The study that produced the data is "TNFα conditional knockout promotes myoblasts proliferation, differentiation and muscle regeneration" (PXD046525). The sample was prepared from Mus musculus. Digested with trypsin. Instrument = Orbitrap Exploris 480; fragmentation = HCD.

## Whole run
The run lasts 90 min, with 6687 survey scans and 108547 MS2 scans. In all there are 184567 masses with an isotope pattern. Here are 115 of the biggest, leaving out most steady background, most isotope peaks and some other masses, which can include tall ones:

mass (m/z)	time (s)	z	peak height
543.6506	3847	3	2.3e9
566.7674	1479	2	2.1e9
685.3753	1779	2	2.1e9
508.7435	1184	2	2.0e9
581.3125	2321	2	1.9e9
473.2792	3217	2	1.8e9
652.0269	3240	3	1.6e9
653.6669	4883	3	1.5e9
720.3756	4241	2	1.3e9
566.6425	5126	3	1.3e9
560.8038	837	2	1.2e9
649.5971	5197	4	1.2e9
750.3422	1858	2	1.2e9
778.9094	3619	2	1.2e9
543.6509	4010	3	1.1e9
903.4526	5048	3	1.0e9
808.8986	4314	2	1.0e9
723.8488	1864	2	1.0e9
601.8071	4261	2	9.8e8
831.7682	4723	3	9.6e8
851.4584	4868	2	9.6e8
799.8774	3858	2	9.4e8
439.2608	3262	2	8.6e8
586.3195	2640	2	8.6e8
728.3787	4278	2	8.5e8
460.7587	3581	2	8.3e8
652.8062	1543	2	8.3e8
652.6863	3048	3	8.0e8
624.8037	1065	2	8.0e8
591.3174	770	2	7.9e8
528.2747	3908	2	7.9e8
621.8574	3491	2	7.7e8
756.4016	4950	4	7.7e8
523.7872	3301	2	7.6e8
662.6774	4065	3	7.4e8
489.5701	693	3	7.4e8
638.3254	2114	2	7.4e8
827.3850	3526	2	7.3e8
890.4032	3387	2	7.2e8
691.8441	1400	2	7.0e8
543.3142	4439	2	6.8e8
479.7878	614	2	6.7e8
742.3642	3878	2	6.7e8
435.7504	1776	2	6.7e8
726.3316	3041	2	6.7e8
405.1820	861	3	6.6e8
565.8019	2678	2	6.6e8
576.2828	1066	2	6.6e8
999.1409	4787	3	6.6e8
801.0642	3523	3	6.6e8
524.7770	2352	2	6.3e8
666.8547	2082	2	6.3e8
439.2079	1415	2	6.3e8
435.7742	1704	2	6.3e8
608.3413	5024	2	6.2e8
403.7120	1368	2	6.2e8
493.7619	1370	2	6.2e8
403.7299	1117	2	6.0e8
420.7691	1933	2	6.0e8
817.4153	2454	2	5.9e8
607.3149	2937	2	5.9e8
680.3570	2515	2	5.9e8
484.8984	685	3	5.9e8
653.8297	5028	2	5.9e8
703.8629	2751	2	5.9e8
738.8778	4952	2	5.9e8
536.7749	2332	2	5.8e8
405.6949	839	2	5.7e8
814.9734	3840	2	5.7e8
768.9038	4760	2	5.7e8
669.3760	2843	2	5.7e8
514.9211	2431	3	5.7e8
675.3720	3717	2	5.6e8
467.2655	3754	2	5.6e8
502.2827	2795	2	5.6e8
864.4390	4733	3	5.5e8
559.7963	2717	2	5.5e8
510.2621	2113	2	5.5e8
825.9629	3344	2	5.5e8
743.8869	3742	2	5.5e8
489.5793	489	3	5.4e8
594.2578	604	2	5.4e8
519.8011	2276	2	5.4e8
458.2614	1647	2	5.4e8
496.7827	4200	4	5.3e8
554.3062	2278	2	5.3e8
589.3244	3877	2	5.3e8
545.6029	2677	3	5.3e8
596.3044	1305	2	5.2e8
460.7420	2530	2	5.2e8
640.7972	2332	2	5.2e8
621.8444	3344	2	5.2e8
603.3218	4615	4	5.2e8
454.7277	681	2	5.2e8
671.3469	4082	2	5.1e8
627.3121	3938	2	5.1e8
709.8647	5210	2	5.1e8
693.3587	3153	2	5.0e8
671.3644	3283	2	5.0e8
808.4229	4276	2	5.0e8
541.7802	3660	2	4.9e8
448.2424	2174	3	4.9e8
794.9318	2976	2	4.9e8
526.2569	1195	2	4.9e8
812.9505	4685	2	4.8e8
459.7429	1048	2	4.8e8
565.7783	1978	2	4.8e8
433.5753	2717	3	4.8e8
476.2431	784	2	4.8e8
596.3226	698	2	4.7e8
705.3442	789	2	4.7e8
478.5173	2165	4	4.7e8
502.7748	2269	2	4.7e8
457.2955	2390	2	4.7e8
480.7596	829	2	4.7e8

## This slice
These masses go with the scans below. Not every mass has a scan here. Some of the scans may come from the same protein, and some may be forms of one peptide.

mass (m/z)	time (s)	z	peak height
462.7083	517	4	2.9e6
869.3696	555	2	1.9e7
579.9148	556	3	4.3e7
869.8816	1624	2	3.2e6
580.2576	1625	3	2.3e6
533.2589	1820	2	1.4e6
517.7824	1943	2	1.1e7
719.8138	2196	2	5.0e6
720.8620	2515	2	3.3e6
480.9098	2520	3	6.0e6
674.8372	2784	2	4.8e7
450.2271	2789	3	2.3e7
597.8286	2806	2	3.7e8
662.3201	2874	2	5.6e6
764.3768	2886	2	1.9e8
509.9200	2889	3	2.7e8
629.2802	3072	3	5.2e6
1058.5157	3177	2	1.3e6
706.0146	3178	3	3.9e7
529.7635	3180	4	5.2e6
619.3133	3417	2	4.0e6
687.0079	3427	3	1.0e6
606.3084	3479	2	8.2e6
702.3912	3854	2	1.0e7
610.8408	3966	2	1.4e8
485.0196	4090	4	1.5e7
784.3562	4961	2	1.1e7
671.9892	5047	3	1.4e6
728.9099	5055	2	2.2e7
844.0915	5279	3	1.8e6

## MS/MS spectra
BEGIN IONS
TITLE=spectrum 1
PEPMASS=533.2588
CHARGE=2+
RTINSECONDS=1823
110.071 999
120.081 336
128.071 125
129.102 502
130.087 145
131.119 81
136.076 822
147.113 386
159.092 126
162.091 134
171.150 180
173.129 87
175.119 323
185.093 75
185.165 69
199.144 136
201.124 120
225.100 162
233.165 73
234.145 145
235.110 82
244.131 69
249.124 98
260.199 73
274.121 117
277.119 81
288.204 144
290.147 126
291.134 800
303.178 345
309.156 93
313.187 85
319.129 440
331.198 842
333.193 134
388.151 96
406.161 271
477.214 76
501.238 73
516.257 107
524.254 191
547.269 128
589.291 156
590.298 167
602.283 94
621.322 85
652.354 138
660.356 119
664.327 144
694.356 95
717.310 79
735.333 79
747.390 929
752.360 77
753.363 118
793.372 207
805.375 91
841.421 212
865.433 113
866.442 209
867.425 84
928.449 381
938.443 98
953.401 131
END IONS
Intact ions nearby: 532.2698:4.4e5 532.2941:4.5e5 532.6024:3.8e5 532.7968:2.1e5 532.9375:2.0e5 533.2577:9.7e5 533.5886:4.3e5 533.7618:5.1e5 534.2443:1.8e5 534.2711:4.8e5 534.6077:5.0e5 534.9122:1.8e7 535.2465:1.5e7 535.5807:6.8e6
Best hit: [Delta:H(2)C(2)]-YESLTDPSK - probable, 85%
Protein: Heat shock protein HSP 90-beta (Hsp90ab1, P11499) (or a close relative)
What each peak is: y(1)-H2O (129.102); y(1)-NH3 (130.087); imm. Y (136.076); y(1) (147.113); a(1) (162.091); internal SL-CO (173.129); internal PS (185.093); internal SL (201.124); y(2) (234.145); a(2) (291.134); y(3)-H2O (313.187); b(2) (319.129); y(3) (331.198); b(3)-H2O (388.151); b(3) (406.161); b(4)-H2O (501.238); precursor-H2O++ (524.254); y(5) (547.269); b(5)-H2O (602.283); y(6) (660.356); b(6)-H2O (717.310); y(7) (747.390)

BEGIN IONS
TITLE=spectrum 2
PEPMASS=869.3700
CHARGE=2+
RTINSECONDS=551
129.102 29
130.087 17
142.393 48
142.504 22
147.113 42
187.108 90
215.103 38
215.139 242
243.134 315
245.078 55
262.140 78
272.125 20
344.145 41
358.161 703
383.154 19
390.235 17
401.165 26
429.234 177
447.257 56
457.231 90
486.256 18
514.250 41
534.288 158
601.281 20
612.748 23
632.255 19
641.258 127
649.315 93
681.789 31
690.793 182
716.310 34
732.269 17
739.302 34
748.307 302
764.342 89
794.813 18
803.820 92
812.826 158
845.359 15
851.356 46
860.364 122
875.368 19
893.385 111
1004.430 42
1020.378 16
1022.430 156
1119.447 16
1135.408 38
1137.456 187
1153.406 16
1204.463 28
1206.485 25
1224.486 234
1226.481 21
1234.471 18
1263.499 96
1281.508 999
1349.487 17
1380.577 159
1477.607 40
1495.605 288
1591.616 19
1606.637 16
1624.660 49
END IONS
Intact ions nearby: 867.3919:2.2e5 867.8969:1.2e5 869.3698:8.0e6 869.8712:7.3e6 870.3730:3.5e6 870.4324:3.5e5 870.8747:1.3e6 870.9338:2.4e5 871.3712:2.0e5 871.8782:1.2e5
Best hit: IEDVGSDEEDDSGKDK - secure, 99%
Protein: Heat shock protein HSP 90-beta (Hsp90ab1, P11499)
What each peak is: y(1)-H2O (129.102); y(1)-NH3 (130.087); y(1) (147.113); internal DV-CO (187.108); internal DV (215.103); a(2) (215.139); b(2) (243.134); internal ED (245.078); y(2) (262.140); internal DVG (272.125); internal EDV (344.145); b(3) (358.161); y(3) (390.235); internal EDVG (401.165); a(4) (429.234); y(4) (447.257); b(4) (457.231); a(5) (486.256); b(5) (514.250); y(5) (534.288); b(6) (601.281); y(11)++ (612.748); y(12)-H2O++ (632.255); y(12)++ (641.258); y(6) (649.315); y(13)-H2O++ (681.789); y(13)++ (690.793); b(7) (716.310); y(14)-H2O++ (739.302); y(14)++ (748.307); y(7) (764.342); y(15)-H2O++ (803.820); y(15)++ (812.826); b(8) (845.359); precursor-H2O++ (860.364); y(8)-H2O (875.368); y(8) (893.385); y(9) (1022.430); y(10)-H2O (1119.447); y(10) (1137.456); y(11)-H2O (1206.485); y(11) (1224.486); y(12)-H2O (1263.499); y(12) (1281.508); y(13) (1380.577); y(14)-H2O (1477.607); y(14) (1495.605); b(15) (1591.616); y(15)-H2O (1606.637); y(15) (1624.660)

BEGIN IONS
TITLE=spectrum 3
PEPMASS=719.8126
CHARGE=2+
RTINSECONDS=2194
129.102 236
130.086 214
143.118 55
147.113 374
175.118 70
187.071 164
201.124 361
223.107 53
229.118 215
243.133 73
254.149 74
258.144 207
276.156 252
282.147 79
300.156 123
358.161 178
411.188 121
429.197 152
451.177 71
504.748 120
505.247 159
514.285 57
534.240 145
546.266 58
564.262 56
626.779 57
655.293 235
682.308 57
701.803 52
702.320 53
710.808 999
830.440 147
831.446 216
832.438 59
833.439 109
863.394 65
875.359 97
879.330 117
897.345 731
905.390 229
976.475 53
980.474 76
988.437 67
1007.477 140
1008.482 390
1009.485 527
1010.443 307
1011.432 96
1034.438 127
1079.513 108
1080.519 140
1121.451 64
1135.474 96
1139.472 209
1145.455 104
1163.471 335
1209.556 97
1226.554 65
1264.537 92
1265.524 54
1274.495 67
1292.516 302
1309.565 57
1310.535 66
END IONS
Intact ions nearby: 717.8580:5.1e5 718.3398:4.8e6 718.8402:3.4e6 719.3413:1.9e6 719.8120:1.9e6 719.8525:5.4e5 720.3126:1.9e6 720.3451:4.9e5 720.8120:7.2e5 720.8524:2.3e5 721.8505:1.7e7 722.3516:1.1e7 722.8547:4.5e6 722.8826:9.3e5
Best hit: not identified

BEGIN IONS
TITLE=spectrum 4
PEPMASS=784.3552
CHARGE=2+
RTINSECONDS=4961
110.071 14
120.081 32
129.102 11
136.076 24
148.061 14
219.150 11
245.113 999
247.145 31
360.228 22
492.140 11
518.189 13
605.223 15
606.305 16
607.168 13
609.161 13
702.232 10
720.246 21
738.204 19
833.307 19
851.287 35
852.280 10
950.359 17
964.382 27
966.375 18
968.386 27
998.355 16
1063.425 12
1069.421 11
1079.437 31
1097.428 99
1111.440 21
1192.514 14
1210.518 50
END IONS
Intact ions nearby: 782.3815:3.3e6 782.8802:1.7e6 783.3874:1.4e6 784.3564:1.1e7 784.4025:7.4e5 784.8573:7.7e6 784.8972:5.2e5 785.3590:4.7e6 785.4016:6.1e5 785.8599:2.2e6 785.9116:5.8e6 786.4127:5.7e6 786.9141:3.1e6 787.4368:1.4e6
Best hit: VFIMDSC[Carbamidomethyl]DELIPE - secure, 99%
Protein: Heat shock protein HSP 90-beta (Hsp90ab1, P11499)
What each peak is: imm. F (120.081); y(1) (148.061); a(2) (219.150); y(2) (245.113); b(2) (247.145); b(3) (360.228); internal SC[Carbamidomethyl]DE (492.140); internal C[Carbamidomethyl]DEL (518.189); b(8) (968.386); b(9) (1097.428); b(10) (1210.518)

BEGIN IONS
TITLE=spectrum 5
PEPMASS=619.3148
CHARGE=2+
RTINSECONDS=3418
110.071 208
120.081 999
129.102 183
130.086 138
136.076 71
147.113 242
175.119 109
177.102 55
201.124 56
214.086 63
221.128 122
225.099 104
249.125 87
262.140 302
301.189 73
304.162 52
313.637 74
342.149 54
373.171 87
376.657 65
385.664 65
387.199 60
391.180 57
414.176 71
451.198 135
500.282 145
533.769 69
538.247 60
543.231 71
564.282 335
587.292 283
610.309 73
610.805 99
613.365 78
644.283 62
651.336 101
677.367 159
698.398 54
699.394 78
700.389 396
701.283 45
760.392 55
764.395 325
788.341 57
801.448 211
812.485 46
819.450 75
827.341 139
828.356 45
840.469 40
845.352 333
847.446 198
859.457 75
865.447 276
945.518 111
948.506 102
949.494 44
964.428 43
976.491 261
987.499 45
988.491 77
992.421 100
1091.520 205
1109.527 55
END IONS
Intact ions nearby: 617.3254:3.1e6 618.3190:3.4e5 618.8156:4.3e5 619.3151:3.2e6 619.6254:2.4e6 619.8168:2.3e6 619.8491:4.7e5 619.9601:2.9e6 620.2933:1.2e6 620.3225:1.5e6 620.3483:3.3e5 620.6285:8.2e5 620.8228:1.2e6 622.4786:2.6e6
Best hit: RAPFDLFEN[Deamidated]K - secure, 99%
Protein: Heat shock protein HSP 90-beta (Hsp90ab1, P11499)
What each peak is: imm. F (120.081); y(1)-H2O (129.102); y(1)-NH3 (130.086); y(1) (147.113); y(2) (262.140); y(3)-H2O (373.171); y(3) (391.180); y(4) (538.247); b(5) (587.292); precursor-H2O++ (610.309); precursor-NH3++ (610.805); y(5) (651.336); a(7) (819.450); b(7) (847.446); b(8) (976.491); b(9) (1091.520)

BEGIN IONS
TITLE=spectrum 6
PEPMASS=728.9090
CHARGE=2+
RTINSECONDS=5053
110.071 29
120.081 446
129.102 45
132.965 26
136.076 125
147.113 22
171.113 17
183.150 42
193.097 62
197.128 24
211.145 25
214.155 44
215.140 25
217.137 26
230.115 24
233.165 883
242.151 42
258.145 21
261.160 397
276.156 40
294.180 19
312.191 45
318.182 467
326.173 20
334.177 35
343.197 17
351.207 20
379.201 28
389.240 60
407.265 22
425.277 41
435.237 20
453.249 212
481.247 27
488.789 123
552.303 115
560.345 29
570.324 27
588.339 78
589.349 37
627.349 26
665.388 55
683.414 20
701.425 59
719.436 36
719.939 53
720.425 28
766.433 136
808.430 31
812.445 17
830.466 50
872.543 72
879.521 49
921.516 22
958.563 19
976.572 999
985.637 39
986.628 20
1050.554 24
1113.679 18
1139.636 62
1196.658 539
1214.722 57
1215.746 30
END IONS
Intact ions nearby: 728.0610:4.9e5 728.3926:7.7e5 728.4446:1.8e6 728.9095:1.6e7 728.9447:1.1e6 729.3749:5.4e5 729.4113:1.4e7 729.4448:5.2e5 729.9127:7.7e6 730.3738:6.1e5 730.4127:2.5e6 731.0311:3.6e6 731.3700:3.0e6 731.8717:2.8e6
Best hit: FIGYPITLYLEK - secure, 99%
Protein: Heat shock protein HSP 90-beta (Hsp90ab1, P11499)
What each peak is: imm. F (120.081); y(1)-H2O (129.102); imm. Y (136.076); y(1) (147.113); internal IG (171.113); internal PI-CO (183.150); internal IT-H2O (197.128); internal PI (211.145); internal IT (215.140); a(2) (233.165); y(2)-H2O (258.145); b(2) (261.160); y(2) (276.156); internal PIT-H2O (294.180); internal PIT (312.191); b(3) (318.182); internal IGY (334.177); y(3) (389.240); internal PITL (425.277); a(4) (453.249); b(4) (481.247); y(8)++ (488.789); y(4) (552.303); y(9)++ (570.324); internal PITLY (588.339); y(5) (665.388); internal PITLYL (701.425); y(6) (766.433); y(7) (879.521); y(8)-H2O (958.563); y(8) (976.572); y(9) (1139.636); y(10) (1196.658)

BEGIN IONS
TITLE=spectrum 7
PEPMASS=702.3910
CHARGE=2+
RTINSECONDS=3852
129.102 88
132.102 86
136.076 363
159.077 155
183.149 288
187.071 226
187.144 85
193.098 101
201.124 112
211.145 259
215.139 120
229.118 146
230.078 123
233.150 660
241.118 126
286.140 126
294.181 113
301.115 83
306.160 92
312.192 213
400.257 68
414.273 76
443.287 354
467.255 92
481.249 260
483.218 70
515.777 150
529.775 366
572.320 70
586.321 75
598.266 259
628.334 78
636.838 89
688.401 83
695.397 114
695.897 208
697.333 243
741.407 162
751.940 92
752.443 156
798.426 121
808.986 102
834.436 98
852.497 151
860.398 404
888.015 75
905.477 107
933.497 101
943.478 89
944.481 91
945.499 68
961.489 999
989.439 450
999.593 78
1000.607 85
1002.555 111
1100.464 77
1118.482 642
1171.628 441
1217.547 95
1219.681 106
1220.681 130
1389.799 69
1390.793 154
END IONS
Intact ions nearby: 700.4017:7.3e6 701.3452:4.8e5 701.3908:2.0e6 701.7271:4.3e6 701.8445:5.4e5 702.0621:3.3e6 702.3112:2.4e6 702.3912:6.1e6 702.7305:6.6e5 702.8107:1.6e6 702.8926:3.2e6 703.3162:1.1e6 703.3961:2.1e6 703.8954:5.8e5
Best hit: KHSQFIGYPITL - secure, 99%
Protein: Heat shock protein HSP 90-beta (Hsp90ab1, P11499) (or a close relative)
What each peak is: y(1) (132.102); imm. Y (136.076); y(2)-H2O (215.139); y(2) (233.150); internal PIT-H2O (294.181); internal PIT (312.192); y(4) (443.287); b(4) (481.249); b(9)++ (529.775); b(10)++ (586.321); b(11)-NH3++ (628.334); b(11)++ (636.838); b(6) (741.407); b(7) (798.426); a(8) (933.497); b(8)-H2O (943.478); b(8)-H2O iso1 (944.481); b(8) (961.489); b(10) (1171.628)

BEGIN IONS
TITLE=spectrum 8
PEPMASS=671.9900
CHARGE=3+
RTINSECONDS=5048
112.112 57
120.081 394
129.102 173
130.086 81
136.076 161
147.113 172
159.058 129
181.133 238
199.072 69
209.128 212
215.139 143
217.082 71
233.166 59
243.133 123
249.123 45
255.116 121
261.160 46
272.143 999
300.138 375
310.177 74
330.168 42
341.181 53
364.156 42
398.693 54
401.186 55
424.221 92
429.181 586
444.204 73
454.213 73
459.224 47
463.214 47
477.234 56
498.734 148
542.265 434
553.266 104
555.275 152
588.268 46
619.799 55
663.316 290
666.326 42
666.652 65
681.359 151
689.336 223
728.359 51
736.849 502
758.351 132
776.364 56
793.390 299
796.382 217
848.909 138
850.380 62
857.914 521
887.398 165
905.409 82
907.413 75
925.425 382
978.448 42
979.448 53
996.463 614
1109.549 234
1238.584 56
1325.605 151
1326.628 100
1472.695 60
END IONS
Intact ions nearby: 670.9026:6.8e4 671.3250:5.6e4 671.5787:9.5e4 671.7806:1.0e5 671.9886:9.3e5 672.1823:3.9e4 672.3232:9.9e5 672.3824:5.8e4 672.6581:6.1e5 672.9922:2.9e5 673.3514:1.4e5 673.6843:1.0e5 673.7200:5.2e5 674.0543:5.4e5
Best hit: [Delta:H(2)C(2)]-C[Carbamidomethyl]LELFSELAEDKENYK - probable, 90%
Protein: Heat shock protein HSP 90-beta (Hsp90ab1, P11499)
What each peak is: imm. F (120.081); y(1)-H2O (129.102); y(1)-NH3 (130.086); imm. Y (136.076); y(1) (147.113); a(1) (159.058); internal SE-H2O (199.072); internal LE-CO (215.139); internal SE (217.082); internal LF-CO (233.166); internal LE (243.133); internal LF (261.160); a(2) (272.143); b(2) (300.138); y(2) (310.177); internal SEL (330.168); y(5)++ (341.181); y(6)++ (398.693); a(3) (401.186); y(3) (424.221); b(3) (429.181); y(7)-H2O++ (454.213); y(7)++ (463.214); internal ELFS (477.234); y(8)++ (498.734); b(4) (542.265); y(4) (553.266); y(9)++ (555.275); y(10)++ (619.799); y(11)++ (663.316); y(5) (681.359); b(5) (689.336); y(12)++ (736.849); b(6)-H2O (758.351); b(6) (776.364); y(13)++ (793.390); y(6) (796.382); y(14)-H2O++ (848.909); y(14)++ (857.914); b(7)-H2O (887.398); b(7) (905.409); y(7)-H2O (907.413); y(7) (925.425); y(8)-H2O (978.448); y(8)-NH3 (979.448); y(8) (996.463); y(9) (1109.549); y(10) (1238.584); y(11) (1325.605); y(12) (1472.695)

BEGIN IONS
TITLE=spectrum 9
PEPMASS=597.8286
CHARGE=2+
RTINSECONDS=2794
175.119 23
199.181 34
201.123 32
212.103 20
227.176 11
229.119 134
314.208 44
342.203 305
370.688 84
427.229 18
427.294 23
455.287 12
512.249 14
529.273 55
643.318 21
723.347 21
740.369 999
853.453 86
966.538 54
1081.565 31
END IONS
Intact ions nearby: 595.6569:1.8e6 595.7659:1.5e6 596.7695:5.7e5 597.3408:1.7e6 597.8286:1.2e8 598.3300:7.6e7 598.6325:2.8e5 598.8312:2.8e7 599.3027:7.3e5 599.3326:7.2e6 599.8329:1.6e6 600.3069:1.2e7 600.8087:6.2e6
Best hit: IDIIPNPQER - secure, 99%
Protein: Heat shock protein HSP 90-beta (Hsp90ab1, P11499)
What each peak is: y(1) (175.119); internal II-CO (199.181); a(2) (201.123); internal PN (212.103); internal II (227.176); b(2) (229.119); a(3) (314.208); b(3) (342.203); y(6)++ (370.688); y(7)++ (427.229); a(4) (427.294); b(4) (455.287); y(4)-NH3 (512.249); y(4) (529.273); y(5) (643.318); y(6)-NH3 (723.347); y(6) (740.369); y(7) (853.453); y(8) (966.538); y(9) (1081.565)

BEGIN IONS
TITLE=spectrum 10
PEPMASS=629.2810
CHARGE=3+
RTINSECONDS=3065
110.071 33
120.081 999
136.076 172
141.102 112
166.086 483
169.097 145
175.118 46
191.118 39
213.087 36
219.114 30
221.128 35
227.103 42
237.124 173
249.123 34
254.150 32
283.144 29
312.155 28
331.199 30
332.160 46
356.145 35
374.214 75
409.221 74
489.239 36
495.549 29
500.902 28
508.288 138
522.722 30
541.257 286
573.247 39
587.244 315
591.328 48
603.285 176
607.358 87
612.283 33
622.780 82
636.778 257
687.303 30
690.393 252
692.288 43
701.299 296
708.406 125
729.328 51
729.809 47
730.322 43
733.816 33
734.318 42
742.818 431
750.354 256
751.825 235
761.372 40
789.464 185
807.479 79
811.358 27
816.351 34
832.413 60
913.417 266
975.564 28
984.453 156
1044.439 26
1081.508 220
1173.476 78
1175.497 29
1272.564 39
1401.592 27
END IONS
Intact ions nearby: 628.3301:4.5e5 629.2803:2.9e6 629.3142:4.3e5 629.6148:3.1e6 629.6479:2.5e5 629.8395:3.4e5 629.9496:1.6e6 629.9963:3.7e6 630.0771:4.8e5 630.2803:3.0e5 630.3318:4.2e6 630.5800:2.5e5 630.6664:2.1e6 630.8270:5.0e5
Best hit: PEEVHHGEEEVETFAF - secure, 99%
Protein: Heat shock protein HSP 90-beta (Hsp90ab1, P11499)
What each peak is: imm. H (110.071); imm. F (120.081); y(1) (166.086); y(2)-H2O (219.114); internal TF-CO (221.128); b(2) (227.103); y(2) (237.124); internal TF (249.123); b(3) (356.145); b(9)++ (522.722); b(10)++ (587.244); b(11)++ (636.778); b(12)-H2O++ (692.288); b(12)++ (701.299); b(6) (729.328); b(13)-H2O++ (742.818); b(13)++ (751.825); b(14)-H2O++ (816.351); b(9) (1044.439); b(10) (1173.476); b(12) (1401.592)

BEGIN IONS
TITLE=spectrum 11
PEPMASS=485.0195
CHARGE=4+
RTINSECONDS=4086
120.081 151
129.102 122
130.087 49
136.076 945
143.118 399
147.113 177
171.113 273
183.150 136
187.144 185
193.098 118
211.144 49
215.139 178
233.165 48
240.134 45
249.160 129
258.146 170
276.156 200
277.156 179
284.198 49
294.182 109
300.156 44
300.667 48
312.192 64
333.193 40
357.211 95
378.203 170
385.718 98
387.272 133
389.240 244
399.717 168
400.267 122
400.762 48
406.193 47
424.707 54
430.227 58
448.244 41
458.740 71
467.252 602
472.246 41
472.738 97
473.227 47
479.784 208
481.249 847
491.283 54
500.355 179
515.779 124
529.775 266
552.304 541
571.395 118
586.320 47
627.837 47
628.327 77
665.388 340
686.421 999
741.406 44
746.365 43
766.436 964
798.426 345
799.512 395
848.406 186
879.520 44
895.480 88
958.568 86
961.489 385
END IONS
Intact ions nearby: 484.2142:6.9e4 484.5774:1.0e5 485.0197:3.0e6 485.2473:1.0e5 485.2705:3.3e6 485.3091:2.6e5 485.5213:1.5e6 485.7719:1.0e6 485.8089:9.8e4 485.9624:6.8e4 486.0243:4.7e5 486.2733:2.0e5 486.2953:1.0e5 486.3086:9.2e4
Against scan 6, this peptide measures about 480.25 Da heavier. Recurring here: that scan's y(1), y(2), y(3), y(4), y(5), y(6) and y(7). Moved by the same mass: that scan's b(2) to 741.406 (b(6) here), b(3) to 798.426 (b(7) here), b(4) to 961.489 (b(8) here).
Best hit: KHSQFIGYPITLYLEK - secure, 99%
Protein: Heat shock protein HSP 90-beta (Hsp90ab1, P11499)
What each peak is: imm. F (120.081); y(1)-H2O (129.102); y(1)-NH3 (130.087); imm. Y (136.076); internal IG-CO (143.118); y(1) (147.113); internal IG (171.113); internal PI-CO (183.150); internal IT-CO (187.144); internal PI (211.144); internal IT (215.139); internal LY-CO (249.160); y(2)-H2O (258.146); y(2) (276.156); internal LY (277.156); internal PIT-H2O (294.182); internal PIT (312.192); internal TLY (378.203); y(3) (389.240); b(7)++ (399.717); b(8)-H2O++ (472.246); b(8)-NH3++ (472.738); y(8)-H2O++ (479.784); b(4) (481.249); b(9)++ (529.775); y(4) (552.304); b(10)++ (586.320); b(11)-H2O++ (627.837); b(5) (628.327); y(5) (665.388); b(6) (741.406); y(6) (766.436); b(7) (798.426); y(7) (879.520); y(8)-H2O (958.568); b(8) (961.489)

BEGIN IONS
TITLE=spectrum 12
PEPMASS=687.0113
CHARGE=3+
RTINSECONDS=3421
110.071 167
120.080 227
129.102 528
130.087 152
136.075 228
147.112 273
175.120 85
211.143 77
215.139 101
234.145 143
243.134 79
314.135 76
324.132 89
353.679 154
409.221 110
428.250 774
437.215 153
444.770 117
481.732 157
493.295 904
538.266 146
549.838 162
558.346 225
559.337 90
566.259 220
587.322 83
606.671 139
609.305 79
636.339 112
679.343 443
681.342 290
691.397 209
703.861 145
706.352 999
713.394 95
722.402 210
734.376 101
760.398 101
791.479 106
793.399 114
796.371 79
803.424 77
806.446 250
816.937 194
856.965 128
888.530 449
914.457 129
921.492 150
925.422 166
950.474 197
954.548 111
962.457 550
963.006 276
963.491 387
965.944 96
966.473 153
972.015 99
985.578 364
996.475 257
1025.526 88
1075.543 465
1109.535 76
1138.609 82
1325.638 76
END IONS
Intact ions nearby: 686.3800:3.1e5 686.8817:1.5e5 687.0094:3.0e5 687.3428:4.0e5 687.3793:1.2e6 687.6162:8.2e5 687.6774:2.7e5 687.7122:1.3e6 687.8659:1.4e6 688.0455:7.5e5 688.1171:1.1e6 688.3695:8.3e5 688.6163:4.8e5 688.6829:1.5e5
Compared with scan 8, the neutral mass is about 45.06 Da heavier. The peaks in common include scan 8's y(1), y(6), y(7), y(8), y(9) and y(13)++. Moved by the same mass: scan 8's b(4) to 587.322 (b(5) here), b(7) to 950.474 (b(8) here).
Best hit: KCLELFSELAEDKENYK - secure, 99%
Protein: Heat shock protein HSP 90-beta (Hsp90ab1, P11499)
What each peak is: imm. F (120.080); y(1)-H2O (129.102); y(1)-NH3 (130.087); imm. Y (136.075); y(1) (147.112); b(5) (587.322); precursor-NH3+++ (681.342); b(6) (734.376); y(13)++ (793.399); y(6) (796.371); b(7)-H2O (803.424); y(15)++ (914.457); y(7) (925.422); b(8) (950.474); y(16)++ (965.944); y(8) (996.475); y(9) (1109.535); y(11) (1325.638)

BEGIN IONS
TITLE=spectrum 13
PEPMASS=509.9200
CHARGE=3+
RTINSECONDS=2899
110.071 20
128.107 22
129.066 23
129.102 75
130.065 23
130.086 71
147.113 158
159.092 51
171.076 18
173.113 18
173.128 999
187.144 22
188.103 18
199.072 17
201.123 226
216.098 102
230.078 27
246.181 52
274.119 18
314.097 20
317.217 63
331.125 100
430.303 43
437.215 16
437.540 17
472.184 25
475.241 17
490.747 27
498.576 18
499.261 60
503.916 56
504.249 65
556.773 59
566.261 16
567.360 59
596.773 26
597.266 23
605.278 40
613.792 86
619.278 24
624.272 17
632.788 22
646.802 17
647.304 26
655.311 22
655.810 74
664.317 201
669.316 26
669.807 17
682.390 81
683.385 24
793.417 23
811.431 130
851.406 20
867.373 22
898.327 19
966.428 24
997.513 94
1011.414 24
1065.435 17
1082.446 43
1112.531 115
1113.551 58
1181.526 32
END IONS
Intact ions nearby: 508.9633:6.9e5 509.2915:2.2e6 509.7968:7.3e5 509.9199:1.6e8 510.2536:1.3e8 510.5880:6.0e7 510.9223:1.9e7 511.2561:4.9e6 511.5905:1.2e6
Best hit: SLTNDWEDHLAVK - secure, 99%
Protein: Heat shock protein HSP 90-beta (Hsp90ab1, P11499)
What each peak is: imm. H (110.071); y(1)-H2O (129.102); y(1)-NH3 (130.086); y(1) (147.113); imm. W (159.092); a(2) (173.128); internal TN-CO (188.103); b(2) (201.123); internal TN (216.098); internal ND (230.078); y(2) (246.181); y(3) (317.217); internal TND (331.125); y(4) (430.303); internal DHLA (437.215); y(8)-NH3++ (490.747); y(8)++ (499.261); precursor-H2O+++ (503.916); precursor-NH3+++ (504.249); y(9)++ (556.773); y(5) (567.360); b(10)-H2O++ (597.266); y(10)-NH3++ (605.278); y(10)++ (613.792); b(11)-H2O++ (632.788); y(11)-H2O++ (655.311); y(11)-NH3++ (655.810); y(11)++ (664.317); y(6) (682.390); y(7)-H2O (793.417); y(7) (811.431); y(8) (997.513); y(9) (1112.531)

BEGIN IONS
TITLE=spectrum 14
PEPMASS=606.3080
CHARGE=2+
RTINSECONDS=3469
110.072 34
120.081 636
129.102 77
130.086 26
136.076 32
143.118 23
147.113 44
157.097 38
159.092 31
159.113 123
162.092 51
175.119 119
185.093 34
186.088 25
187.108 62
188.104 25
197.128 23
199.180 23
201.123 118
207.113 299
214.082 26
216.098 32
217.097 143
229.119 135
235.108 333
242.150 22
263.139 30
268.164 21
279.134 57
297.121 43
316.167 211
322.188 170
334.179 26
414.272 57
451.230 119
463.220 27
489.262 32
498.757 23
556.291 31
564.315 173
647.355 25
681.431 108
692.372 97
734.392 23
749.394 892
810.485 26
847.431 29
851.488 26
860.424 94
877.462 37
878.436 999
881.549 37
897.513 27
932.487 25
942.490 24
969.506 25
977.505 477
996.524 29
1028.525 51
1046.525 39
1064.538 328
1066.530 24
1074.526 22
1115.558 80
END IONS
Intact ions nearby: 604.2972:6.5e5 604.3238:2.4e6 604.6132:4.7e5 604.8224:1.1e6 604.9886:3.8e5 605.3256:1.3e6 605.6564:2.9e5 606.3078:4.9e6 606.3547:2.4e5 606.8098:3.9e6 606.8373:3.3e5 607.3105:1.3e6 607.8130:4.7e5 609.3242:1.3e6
Best hit: FSVEGQLEFR - secure, 99%
Protein: Heat shock protein HSP 90-beta (Hsp90ab1, P11499) (or a close relative)
What each peak is: imm. F (120.081); internal SV-CO (159.113); y(1) (175.119); internal GQ (186.088); internal SV (187.108); internal VE-CO (201.123); a(2) (207.113); b(2)-H2O (217.097); internal VE (229.119); b(2) (235.108); internal QL (242.150); b(3)-H2O (316.167); y(2) (322.188); b(3) (334.179); y(3) (451.230); b(4) (463.220); y(4) (564.315); y(5) (692.372); y(6) (749.394); y(7)-H2O (860.424); y(7) (878.436); y(8) (977.505); y(9)-H2O (1046.525); y(9) (1064.538)

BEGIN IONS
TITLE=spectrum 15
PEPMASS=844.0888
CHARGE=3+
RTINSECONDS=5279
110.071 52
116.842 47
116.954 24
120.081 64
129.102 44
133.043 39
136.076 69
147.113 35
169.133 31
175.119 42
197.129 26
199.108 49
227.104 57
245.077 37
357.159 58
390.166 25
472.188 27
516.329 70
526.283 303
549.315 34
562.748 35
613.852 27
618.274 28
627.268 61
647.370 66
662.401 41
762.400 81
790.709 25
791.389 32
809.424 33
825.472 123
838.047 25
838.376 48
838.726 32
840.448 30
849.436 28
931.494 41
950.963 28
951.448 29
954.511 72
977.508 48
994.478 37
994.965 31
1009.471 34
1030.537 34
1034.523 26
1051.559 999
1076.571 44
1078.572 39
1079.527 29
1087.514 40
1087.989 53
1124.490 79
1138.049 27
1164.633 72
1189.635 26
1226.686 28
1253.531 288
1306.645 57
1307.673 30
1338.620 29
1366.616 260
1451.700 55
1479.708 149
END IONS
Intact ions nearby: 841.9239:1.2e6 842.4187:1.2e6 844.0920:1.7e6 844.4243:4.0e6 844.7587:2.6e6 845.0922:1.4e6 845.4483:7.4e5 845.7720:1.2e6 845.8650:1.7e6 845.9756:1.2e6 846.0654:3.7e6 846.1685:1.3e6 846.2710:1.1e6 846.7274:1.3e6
Best hit: RVFIMDSC[Carbamidomethyl]DELIPEYLNFIR - secure, 99%
Protein: Heat shock protein HSP 90-beta (Hsp90ab1, P11499)
What each peak is: b(2)-NH3++ (120.081); imm. C(cam) (133.043); imm. Y (136.076); y(1) (175.119); internal PE-CO (199.108); internal PE (227.104); internal DE (245.077); internal PEY (390.166); b(4) (516.329); y(8)++ (526.283); y(4) (549.315); b(9)++ (562.748); b(10)++ (627.268); b(5) (647.370); y(5) (662.401); b(6) (762.400); y(6) (825.472); b(7) (849.436); y(7) (954.511); b(8) (1009.471); y(8)-NH3 (1034.523); y(8) (1051.559); b(9) (1124.490); y(18)++ (1138.049); y(9) (1164.633); b(10) (1253.531); a(11) (1338.620); b(11) (1366.616); a(12) (1451.700); b(12) (1479.708)

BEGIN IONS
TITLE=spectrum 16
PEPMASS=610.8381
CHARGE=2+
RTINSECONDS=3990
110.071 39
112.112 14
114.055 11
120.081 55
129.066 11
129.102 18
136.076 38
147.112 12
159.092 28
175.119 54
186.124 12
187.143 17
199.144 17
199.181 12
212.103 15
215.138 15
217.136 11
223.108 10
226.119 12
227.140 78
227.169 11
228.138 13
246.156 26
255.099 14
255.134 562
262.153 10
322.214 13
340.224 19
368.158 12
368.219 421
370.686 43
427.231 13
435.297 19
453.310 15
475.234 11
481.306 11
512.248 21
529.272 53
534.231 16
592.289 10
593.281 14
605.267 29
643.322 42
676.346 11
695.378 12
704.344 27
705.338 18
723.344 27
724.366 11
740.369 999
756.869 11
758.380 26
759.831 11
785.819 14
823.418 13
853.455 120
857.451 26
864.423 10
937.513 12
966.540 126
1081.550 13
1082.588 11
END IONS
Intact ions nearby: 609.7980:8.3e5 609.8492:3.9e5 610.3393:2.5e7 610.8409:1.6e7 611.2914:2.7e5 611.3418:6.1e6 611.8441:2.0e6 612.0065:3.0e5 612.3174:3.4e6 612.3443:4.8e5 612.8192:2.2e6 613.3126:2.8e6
Compared with scan 9, this peptide measures about 26.02 Da heavier. Shared peaks include that scan's y(1), y(4), y(5), y(6), y(6)++, y(7), y(7)++ and y(8). Shifted by that mass: that scan's b(2) to 255.134, b(3) to 368.219, b(4) to 481.306.
Best hit: [Delta:H(2)C(2)]-IDIIPNPQER - probable, 85%
Protein: Heat shock protein HSP 90-beta (Hsp90ab1, P11499)
What each peak is: a(1) (112.112); y(1) (175.119); internal PN (212.103); internal PQ (226.119); a(2) (227.140); b(2) (255.134); a(3) (340.224); b(3) (368.219); y(6)++ (370.686); y(7)++ (427.231); a(4) (453.310); b(4) (481.306); y(4)-NH3 (512.248); y(4) (529.272); y(5) (643.322); y(6)-NH3 (723.344); y(6) (740.369); y(7) (853.455); y(8) (966.540)

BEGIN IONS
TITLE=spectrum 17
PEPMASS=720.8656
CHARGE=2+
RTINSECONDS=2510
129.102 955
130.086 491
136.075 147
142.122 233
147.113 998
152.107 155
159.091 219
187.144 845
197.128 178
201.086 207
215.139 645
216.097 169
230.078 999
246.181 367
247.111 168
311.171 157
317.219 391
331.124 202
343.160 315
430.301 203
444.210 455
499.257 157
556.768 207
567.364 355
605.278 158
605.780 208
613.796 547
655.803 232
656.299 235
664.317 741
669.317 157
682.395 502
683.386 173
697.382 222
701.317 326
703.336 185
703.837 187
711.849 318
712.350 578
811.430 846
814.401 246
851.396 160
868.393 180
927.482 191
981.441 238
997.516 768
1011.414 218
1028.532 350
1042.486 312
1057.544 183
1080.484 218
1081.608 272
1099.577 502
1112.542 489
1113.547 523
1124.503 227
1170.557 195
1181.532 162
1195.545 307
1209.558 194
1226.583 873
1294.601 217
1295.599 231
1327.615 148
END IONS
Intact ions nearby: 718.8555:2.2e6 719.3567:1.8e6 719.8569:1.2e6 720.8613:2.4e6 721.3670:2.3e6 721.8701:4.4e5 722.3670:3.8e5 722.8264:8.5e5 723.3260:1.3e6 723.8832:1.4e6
Relative to scan 13, the neutral mass is about 87.02 Da lighter. Shared peaks include scan 13's y(6), y(7), y(8), y(8)++, y(9), y(9)++, y(10)++ and y(11)++.
Best hit: LTNDWEDHLAVK - probable, 90%
Protein: Heat shock protein HSP 90-beta (Hsp90ab1, P11499)
What each peak is: y(1)-H2O (129.102); y(1)-NH3 (130.086); y(1) (147.113); imm. W (159.091); a(2) (187.144); b(2)-H2O (197.128); b(2) (215.139); internal TN (216.097); internal ND (230.078); y(2) (246.181); b(3)-H2O (311.171); y(3) (317.219); internal TND (331.124); y(4) (430.301); b(4) (444.210); y(8)++ (499.257); y(9)++ (556.768); y(5) (567.364); y(10)-NH3++ (605.278); y(10)-NH3++ iso1 (605.780); y(10)++ (613.796); y(11)-NH3++ (655.803); y(11)-NH3++ iso1 (656.299); y(11)++ (664.317); y(6) (682.395); precursor-H2O++ (711.849); precursor-NH3++ (712.350); y(7) (811.430); y(8) (997.516); b(8) (1011.414); y(9) (1112.542); y(9) iso1 (1113.547); b(9) (1124.503); b(10) (1195.545); y(10)-NH3 (1209.558); y(10) (1226.583); b(11) (1294.601); b(11) iso1 (1295.599); y(11) (1327.615)

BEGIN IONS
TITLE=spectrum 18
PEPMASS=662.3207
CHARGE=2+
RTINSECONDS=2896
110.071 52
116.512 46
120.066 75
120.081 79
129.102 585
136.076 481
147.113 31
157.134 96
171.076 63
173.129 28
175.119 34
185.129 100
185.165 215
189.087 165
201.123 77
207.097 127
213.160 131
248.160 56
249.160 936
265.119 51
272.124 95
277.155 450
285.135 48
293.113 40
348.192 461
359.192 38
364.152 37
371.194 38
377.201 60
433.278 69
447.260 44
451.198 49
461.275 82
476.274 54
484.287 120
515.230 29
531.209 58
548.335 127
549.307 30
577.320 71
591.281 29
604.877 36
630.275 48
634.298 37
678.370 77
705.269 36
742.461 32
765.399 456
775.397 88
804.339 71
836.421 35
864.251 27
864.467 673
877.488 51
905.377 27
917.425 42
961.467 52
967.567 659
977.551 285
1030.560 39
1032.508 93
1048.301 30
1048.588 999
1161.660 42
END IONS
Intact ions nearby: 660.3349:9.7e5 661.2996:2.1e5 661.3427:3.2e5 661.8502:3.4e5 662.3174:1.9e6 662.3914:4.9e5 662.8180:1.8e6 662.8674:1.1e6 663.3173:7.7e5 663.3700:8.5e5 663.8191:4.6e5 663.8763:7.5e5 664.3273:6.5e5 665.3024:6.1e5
Best hit: LVSSPC[Carbamidomethyl]C[Carbamidomethyl]IVTST - favoured, 70%
Protein: Heat shock protein HSP 90-beta (Hsp90ab1, P11499), if the peptide is right
What each peak is: y(1) (120.066); a(2) (185.165); y(2)-H2O (189.087); y(2) (207.097); b(2) (213.160); b(7) (804.339); b(8) (917.425)

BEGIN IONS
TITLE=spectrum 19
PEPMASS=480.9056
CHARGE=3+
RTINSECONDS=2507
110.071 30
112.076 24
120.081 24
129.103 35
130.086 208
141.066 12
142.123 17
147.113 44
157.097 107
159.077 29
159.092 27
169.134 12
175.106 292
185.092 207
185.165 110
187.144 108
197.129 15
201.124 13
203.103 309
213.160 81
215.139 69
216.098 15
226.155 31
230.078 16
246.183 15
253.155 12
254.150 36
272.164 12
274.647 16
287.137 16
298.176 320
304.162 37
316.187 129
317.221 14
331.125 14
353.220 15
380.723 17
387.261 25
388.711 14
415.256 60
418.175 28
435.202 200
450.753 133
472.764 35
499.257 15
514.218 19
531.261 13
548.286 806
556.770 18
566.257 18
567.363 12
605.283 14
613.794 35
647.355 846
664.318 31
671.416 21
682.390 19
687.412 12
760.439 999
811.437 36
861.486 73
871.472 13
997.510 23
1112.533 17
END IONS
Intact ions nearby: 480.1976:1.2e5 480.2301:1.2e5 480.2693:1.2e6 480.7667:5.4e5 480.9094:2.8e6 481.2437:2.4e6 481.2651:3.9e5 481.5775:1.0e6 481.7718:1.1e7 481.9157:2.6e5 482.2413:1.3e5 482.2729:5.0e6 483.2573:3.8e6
Same neutral mass as scan 17, at another charge and at about the same time. The peaks in common include scan 17's y(6), y(7), y(8), y(8)++, y(9), y(9)++, y(10)++ and y(11)++.
Best hit: LTNDWEDHLAVK - probable, 90%
Protein: Heat shock protein HSP 90-beta (Hsp90ab1, P11499)
What each peak is: imm. H (110.071); y(1)-H2O (129.103); y(1)-NH3 (130.086); y(1) (147.113); imm. W (159.092); a(2) (187.144); b(2)-H2O (197.129); b(2) (215.139); y(2) (246.183); y(3) (317.221); y(8)++ (499.257); y(9)++ (556.770); y(5) (567.363); y(10)-NH3++ (605.283); y(10)++ (613.794); y(11)++ (664.318); y(6) (682.390); y(7) (811.437); y(8) (997.510); y(9) (1112.533)

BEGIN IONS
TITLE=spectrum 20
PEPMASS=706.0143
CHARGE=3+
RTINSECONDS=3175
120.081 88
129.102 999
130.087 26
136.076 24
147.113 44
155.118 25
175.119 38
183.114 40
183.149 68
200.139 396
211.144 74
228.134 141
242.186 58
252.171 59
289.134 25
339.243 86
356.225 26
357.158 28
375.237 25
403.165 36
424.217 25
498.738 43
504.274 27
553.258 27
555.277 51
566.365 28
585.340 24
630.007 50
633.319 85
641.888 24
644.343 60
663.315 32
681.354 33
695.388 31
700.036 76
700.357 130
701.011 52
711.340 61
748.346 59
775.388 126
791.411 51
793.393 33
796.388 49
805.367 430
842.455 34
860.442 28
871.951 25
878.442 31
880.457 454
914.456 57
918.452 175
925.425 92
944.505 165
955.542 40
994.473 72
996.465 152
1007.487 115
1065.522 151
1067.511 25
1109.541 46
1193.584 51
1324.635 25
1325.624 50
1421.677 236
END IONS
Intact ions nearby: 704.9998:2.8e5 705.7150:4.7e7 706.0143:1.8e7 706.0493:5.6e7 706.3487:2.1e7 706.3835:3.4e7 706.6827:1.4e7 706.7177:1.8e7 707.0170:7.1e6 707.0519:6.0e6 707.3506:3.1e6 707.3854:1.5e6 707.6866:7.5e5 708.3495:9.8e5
Compared with scan 12, this peptide measures about 57.01 Da heavier. The peaks in common include that scan's y(1), y(6), y(7), y(8), y(9), y(11), y(13)++ and y(15)++. Moved by the same mass: scan 12's b(5) to 644.343, b(8) to 1007.487.
Best hit: KC[Carbamidomethyl]LELFSELAEDKENYK - secure, 99%
Protein: Heat shock protein HSP 90-beta (Hsp90ab1, P11499)
What each peak is: imm. F (120.081); y(1)-H2O (129.102); y(1)-NH3 (130.087); imm. Y (136.076); y(1) (147.113); b(2) (289.134); internal C[Carbamidomethyl]LE (403.165); y(3) (424.217); y(8)++ (498.738); y(4) (553.258); y(9)++ (555.277); b(5) (644.343); y(11)++ (663.315); y(5) (681.354); b(6) (791.411); y(13)++ (793.393); y(6) (796.388); b(7)-H2O (860.442); b(7) (878.442); y(15)++ (914.456); y(7) (925.425); y(16)++ (994.473); y(8) (996.465); b(8) (1007.487); y(9) (1109.541); y(11) (1325.624)
Likely co-fragmented peptide: NLKPIKPMQFLGDEETVR, charge 3, m/z 705.71; its peaks: y(1) (175.119); b(2) (228.134); y(3) (375.237); b(5) (566.365); y(5) (633.319); y(6) (748.346); y(7) (805.367); y(8) (918.452); y(9) (1065.522); y(10) (1193.584); y(12) (1421.677)

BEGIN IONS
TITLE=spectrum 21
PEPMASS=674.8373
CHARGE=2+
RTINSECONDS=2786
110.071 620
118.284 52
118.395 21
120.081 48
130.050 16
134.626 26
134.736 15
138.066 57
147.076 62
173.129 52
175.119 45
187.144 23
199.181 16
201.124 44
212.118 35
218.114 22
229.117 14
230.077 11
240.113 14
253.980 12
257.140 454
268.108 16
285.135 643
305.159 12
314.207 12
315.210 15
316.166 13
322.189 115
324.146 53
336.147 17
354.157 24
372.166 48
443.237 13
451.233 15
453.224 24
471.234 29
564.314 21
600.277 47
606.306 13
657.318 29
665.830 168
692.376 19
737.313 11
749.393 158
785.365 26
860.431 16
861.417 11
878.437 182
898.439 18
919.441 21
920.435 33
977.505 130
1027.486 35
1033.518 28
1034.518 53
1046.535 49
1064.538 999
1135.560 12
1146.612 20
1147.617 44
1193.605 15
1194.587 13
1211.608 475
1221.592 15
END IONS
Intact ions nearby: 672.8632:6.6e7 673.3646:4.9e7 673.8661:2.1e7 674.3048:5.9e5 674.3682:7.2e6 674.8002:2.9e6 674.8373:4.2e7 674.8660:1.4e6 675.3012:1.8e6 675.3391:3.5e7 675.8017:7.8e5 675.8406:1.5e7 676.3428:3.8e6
Compared with scan 14, the neutral mass is about 137.06 Da heavier. Recurring here: that scan's y(2), y(3), y(4), y(5), y(6), y(7), y(8) and y(9). Shifted by that mass: scan 14's b(2) to 372.166 (b(3) here), b(3) to 471.234 (b(4) here), b(4) to 600.277 (b(5) here).
Best hit: HFSVEGQLEFR - secure, 99%
Protein: Heat shock protein HSP 90-beta (Hsp90ab1, P11499) (or a close relative)
What each peak is: imm. H (110.071); imm. F (120.081); y(1) (175.119); internal VE-CO (201.124); internal VE (229.117); a(2) (257.140); b(2) (285.135); y(2)-NH3 (305.159); y(2) (322.189); b(3)-H2O (354.157); b(3) (372.166); a(4) (443.237); y(3) (451.233); b(4)-H2O (453.224); b(4) (471.234); y(4) (564.314); b(5) (600.277); y(10)++ (606.306); precursor-H2O++ (665.830); y(5) (692.376); y(6) (749.393); b(7) (785.365); y(7)-H2O (860.431); y(7)-NH3 (861.417); y(7) (878.437); b(8) (898.439); y(8) (977.505); b(9) (1027.486); y(9)-H2O (1046.535); y(9) (1064.538); y(10)-H2O (1193.605); y(10)-NH3 (1194.587); y(10) (1211.608)

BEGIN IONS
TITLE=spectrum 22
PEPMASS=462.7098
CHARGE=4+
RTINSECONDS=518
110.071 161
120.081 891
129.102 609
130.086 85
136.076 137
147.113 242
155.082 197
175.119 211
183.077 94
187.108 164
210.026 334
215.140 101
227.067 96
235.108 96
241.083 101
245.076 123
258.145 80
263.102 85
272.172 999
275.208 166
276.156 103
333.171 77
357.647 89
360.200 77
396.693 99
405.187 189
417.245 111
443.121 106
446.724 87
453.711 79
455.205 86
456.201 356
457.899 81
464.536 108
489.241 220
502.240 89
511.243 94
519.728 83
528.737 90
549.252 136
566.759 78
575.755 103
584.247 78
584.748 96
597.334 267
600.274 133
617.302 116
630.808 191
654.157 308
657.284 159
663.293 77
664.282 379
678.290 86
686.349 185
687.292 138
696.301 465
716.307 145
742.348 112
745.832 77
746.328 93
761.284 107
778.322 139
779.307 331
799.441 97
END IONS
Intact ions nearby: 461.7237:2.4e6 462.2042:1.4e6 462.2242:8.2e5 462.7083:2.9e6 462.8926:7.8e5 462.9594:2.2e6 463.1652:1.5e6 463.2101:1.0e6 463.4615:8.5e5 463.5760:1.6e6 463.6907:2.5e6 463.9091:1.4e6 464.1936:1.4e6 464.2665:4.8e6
Best hit: unknown

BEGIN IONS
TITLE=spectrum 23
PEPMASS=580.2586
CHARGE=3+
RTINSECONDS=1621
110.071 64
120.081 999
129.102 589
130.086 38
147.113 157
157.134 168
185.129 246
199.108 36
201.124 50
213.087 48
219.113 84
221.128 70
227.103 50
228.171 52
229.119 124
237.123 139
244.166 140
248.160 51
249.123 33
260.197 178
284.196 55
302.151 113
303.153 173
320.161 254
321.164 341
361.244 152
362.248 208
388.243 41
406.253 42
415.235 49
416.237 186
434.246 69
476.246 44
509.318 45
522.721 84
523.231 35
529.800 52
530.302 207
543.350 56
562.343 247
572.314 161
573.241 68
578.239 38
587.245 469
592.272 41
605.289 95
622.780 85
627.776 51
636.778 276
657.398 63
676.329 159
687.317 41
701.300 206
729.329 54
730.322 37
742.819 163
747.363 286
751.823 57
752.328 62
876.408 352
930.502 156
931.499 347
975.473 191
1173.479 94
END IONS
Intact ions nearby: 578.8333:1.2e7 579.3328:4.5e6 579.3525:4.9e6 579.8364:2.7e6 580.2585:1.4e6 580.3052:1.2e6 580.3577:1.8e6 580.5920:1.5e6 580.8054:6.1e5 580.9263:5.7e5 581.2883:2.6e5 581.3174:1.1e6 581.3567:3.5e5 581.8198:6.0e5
Relative to scan 10, the neutral mass is about 147.07 Da lighter. The peaks in common include that scan's b(2), b(6), b(9)++, b(10), b(10)++, b(11)++, b(12)++ and b(13)++.
Best hit: PEEVHHGEEEVETFA - secure, 99%
Protein: Heat shock protein HSP 90-beta (Hsp90ab1, P11499)
What each peak is: imm. H (110.071); imm. F (120.081); a(2) (199.108); y(2)-H2O (219.113); b(2) (227.103); y(2) (237.123); y(3)-H2O (320.161); b(9)++ (522.721); b(10)-H2O++ (578.239); b(10)++ (587.245); b(5) (592.272); b(11)-H2O++ (627.776); b(11)++ (636.778); b(12)++ (701.300); b(6) (729.329); b(13)-H2O++ (742.819); b(13)++ (751.823); b(13)++ iso1 (752.328); b(10) (1173.479)

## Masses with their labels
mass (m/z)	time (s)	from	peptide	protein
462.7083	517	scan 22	unknown	-
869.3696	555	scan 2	IEDVGSDEEDDSGKDK	Hsp90ab1
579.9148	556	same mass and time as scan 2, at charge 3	IEDVGSDEEDDSGKDK	Hsp90ab1
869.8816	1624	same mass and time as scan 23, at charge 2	PEEVHHGEEEVETFA	Hsp90ab1
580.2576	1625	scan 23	PEEVHHGEEEVETFA	Hsp90ab1
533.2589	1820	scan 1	[Delta:H(2)C(2)]-YESLTDPSK	Hsp90ab1 (or a close relative)
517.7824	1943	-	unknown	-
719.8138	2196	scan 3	unknown	-
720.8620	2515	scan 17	LTNDWEDHLAVK	Hsp90ab1
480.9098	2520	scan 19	LTNDWEDHLAVK	Hsp90ab1
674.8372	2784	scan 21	HFSVEGQLEFR	Hsp90ab1 (or a close relative)
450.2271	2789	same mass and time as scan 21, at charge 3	HFSVEGQLEFR	Hsp90ab1 (or a close relative)
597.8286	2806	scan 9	IDIIPNPQER	Hsp90ab1
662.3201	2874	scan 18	LVSSPC[Carbamidomethyl]C[Carbamidomethyl]IVTST (uncertain)	Hsp90ab1, if the peptide is right
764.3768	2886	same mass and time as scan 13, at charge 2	SLTNDWEDHLAVK	Hsp90ab1
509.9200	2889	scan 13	SLTNDWEDHLAVK	Hsp90ab1
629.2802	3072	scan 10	PEEVHHGEEEVETFAF	Hsp90ab1
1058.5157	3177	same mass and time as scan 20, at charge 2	KC[Carbamidomethyl]LELFSELAEDKENYK	Hsp90ab1
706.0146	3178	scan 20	KC[Carbamidomethyl]LELFSELAEDKENYK	Hsp90ab1
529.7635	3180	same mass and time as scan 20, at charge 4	KC[Carbamidomethyl]LELFSELAEDKENYK	Hsp90ab1
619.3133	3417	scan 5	RAPFDLFEN[Deamidated]K	Hsp90ab1
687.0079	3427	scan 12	KCLELFSELAEDKENYK	Hsp90ab1
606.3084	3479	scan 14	FSVEGQLEFR	Hsp90ab1 (or a close relative)
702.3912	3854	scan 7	KHSQFIGYPITL	Hsp90ab1 (or a close relative)
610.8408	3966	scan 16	[Delta:H(2)C(2)]-IDIIPNPQER	Hsp90ab1
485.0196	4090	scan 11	KHSQFIGYPITLYLEK	Hsp90ab1
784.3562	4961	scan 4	VFIMDSC[Carbamidomethyl]DELIPE	Hsp90ab1
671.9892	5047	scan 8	[Delta:H(2)C(2)]-C[Carbamidomethyl]LELFSELAEDKENYK	Hsp90ab1
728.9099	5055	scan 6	FIGYPITLYLEK	Hsp90ab1
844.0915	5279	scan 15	RVFIMDSC[Carbamidomethyl]DELIPEYLNFIR	Hsp90ab1

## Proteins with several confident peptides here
- Scans 1, 2, 4, 5, 6, 7, 8, 9, 10, 11, 12, 13, 14, 15, 16, 17, 19, 20, 21 and 23: 17 peptides of Heat shock protein HSP 90-beta (Hsp90ab1, P11499). These scans cover residues 2-17, 56-64, 73-82, 204-219, 250-265, 307-330, 338-347, 359-378 and 411-427 of its 724 residues. 4 of the peptides could also come from a close relative. Scan 18 may belong here too.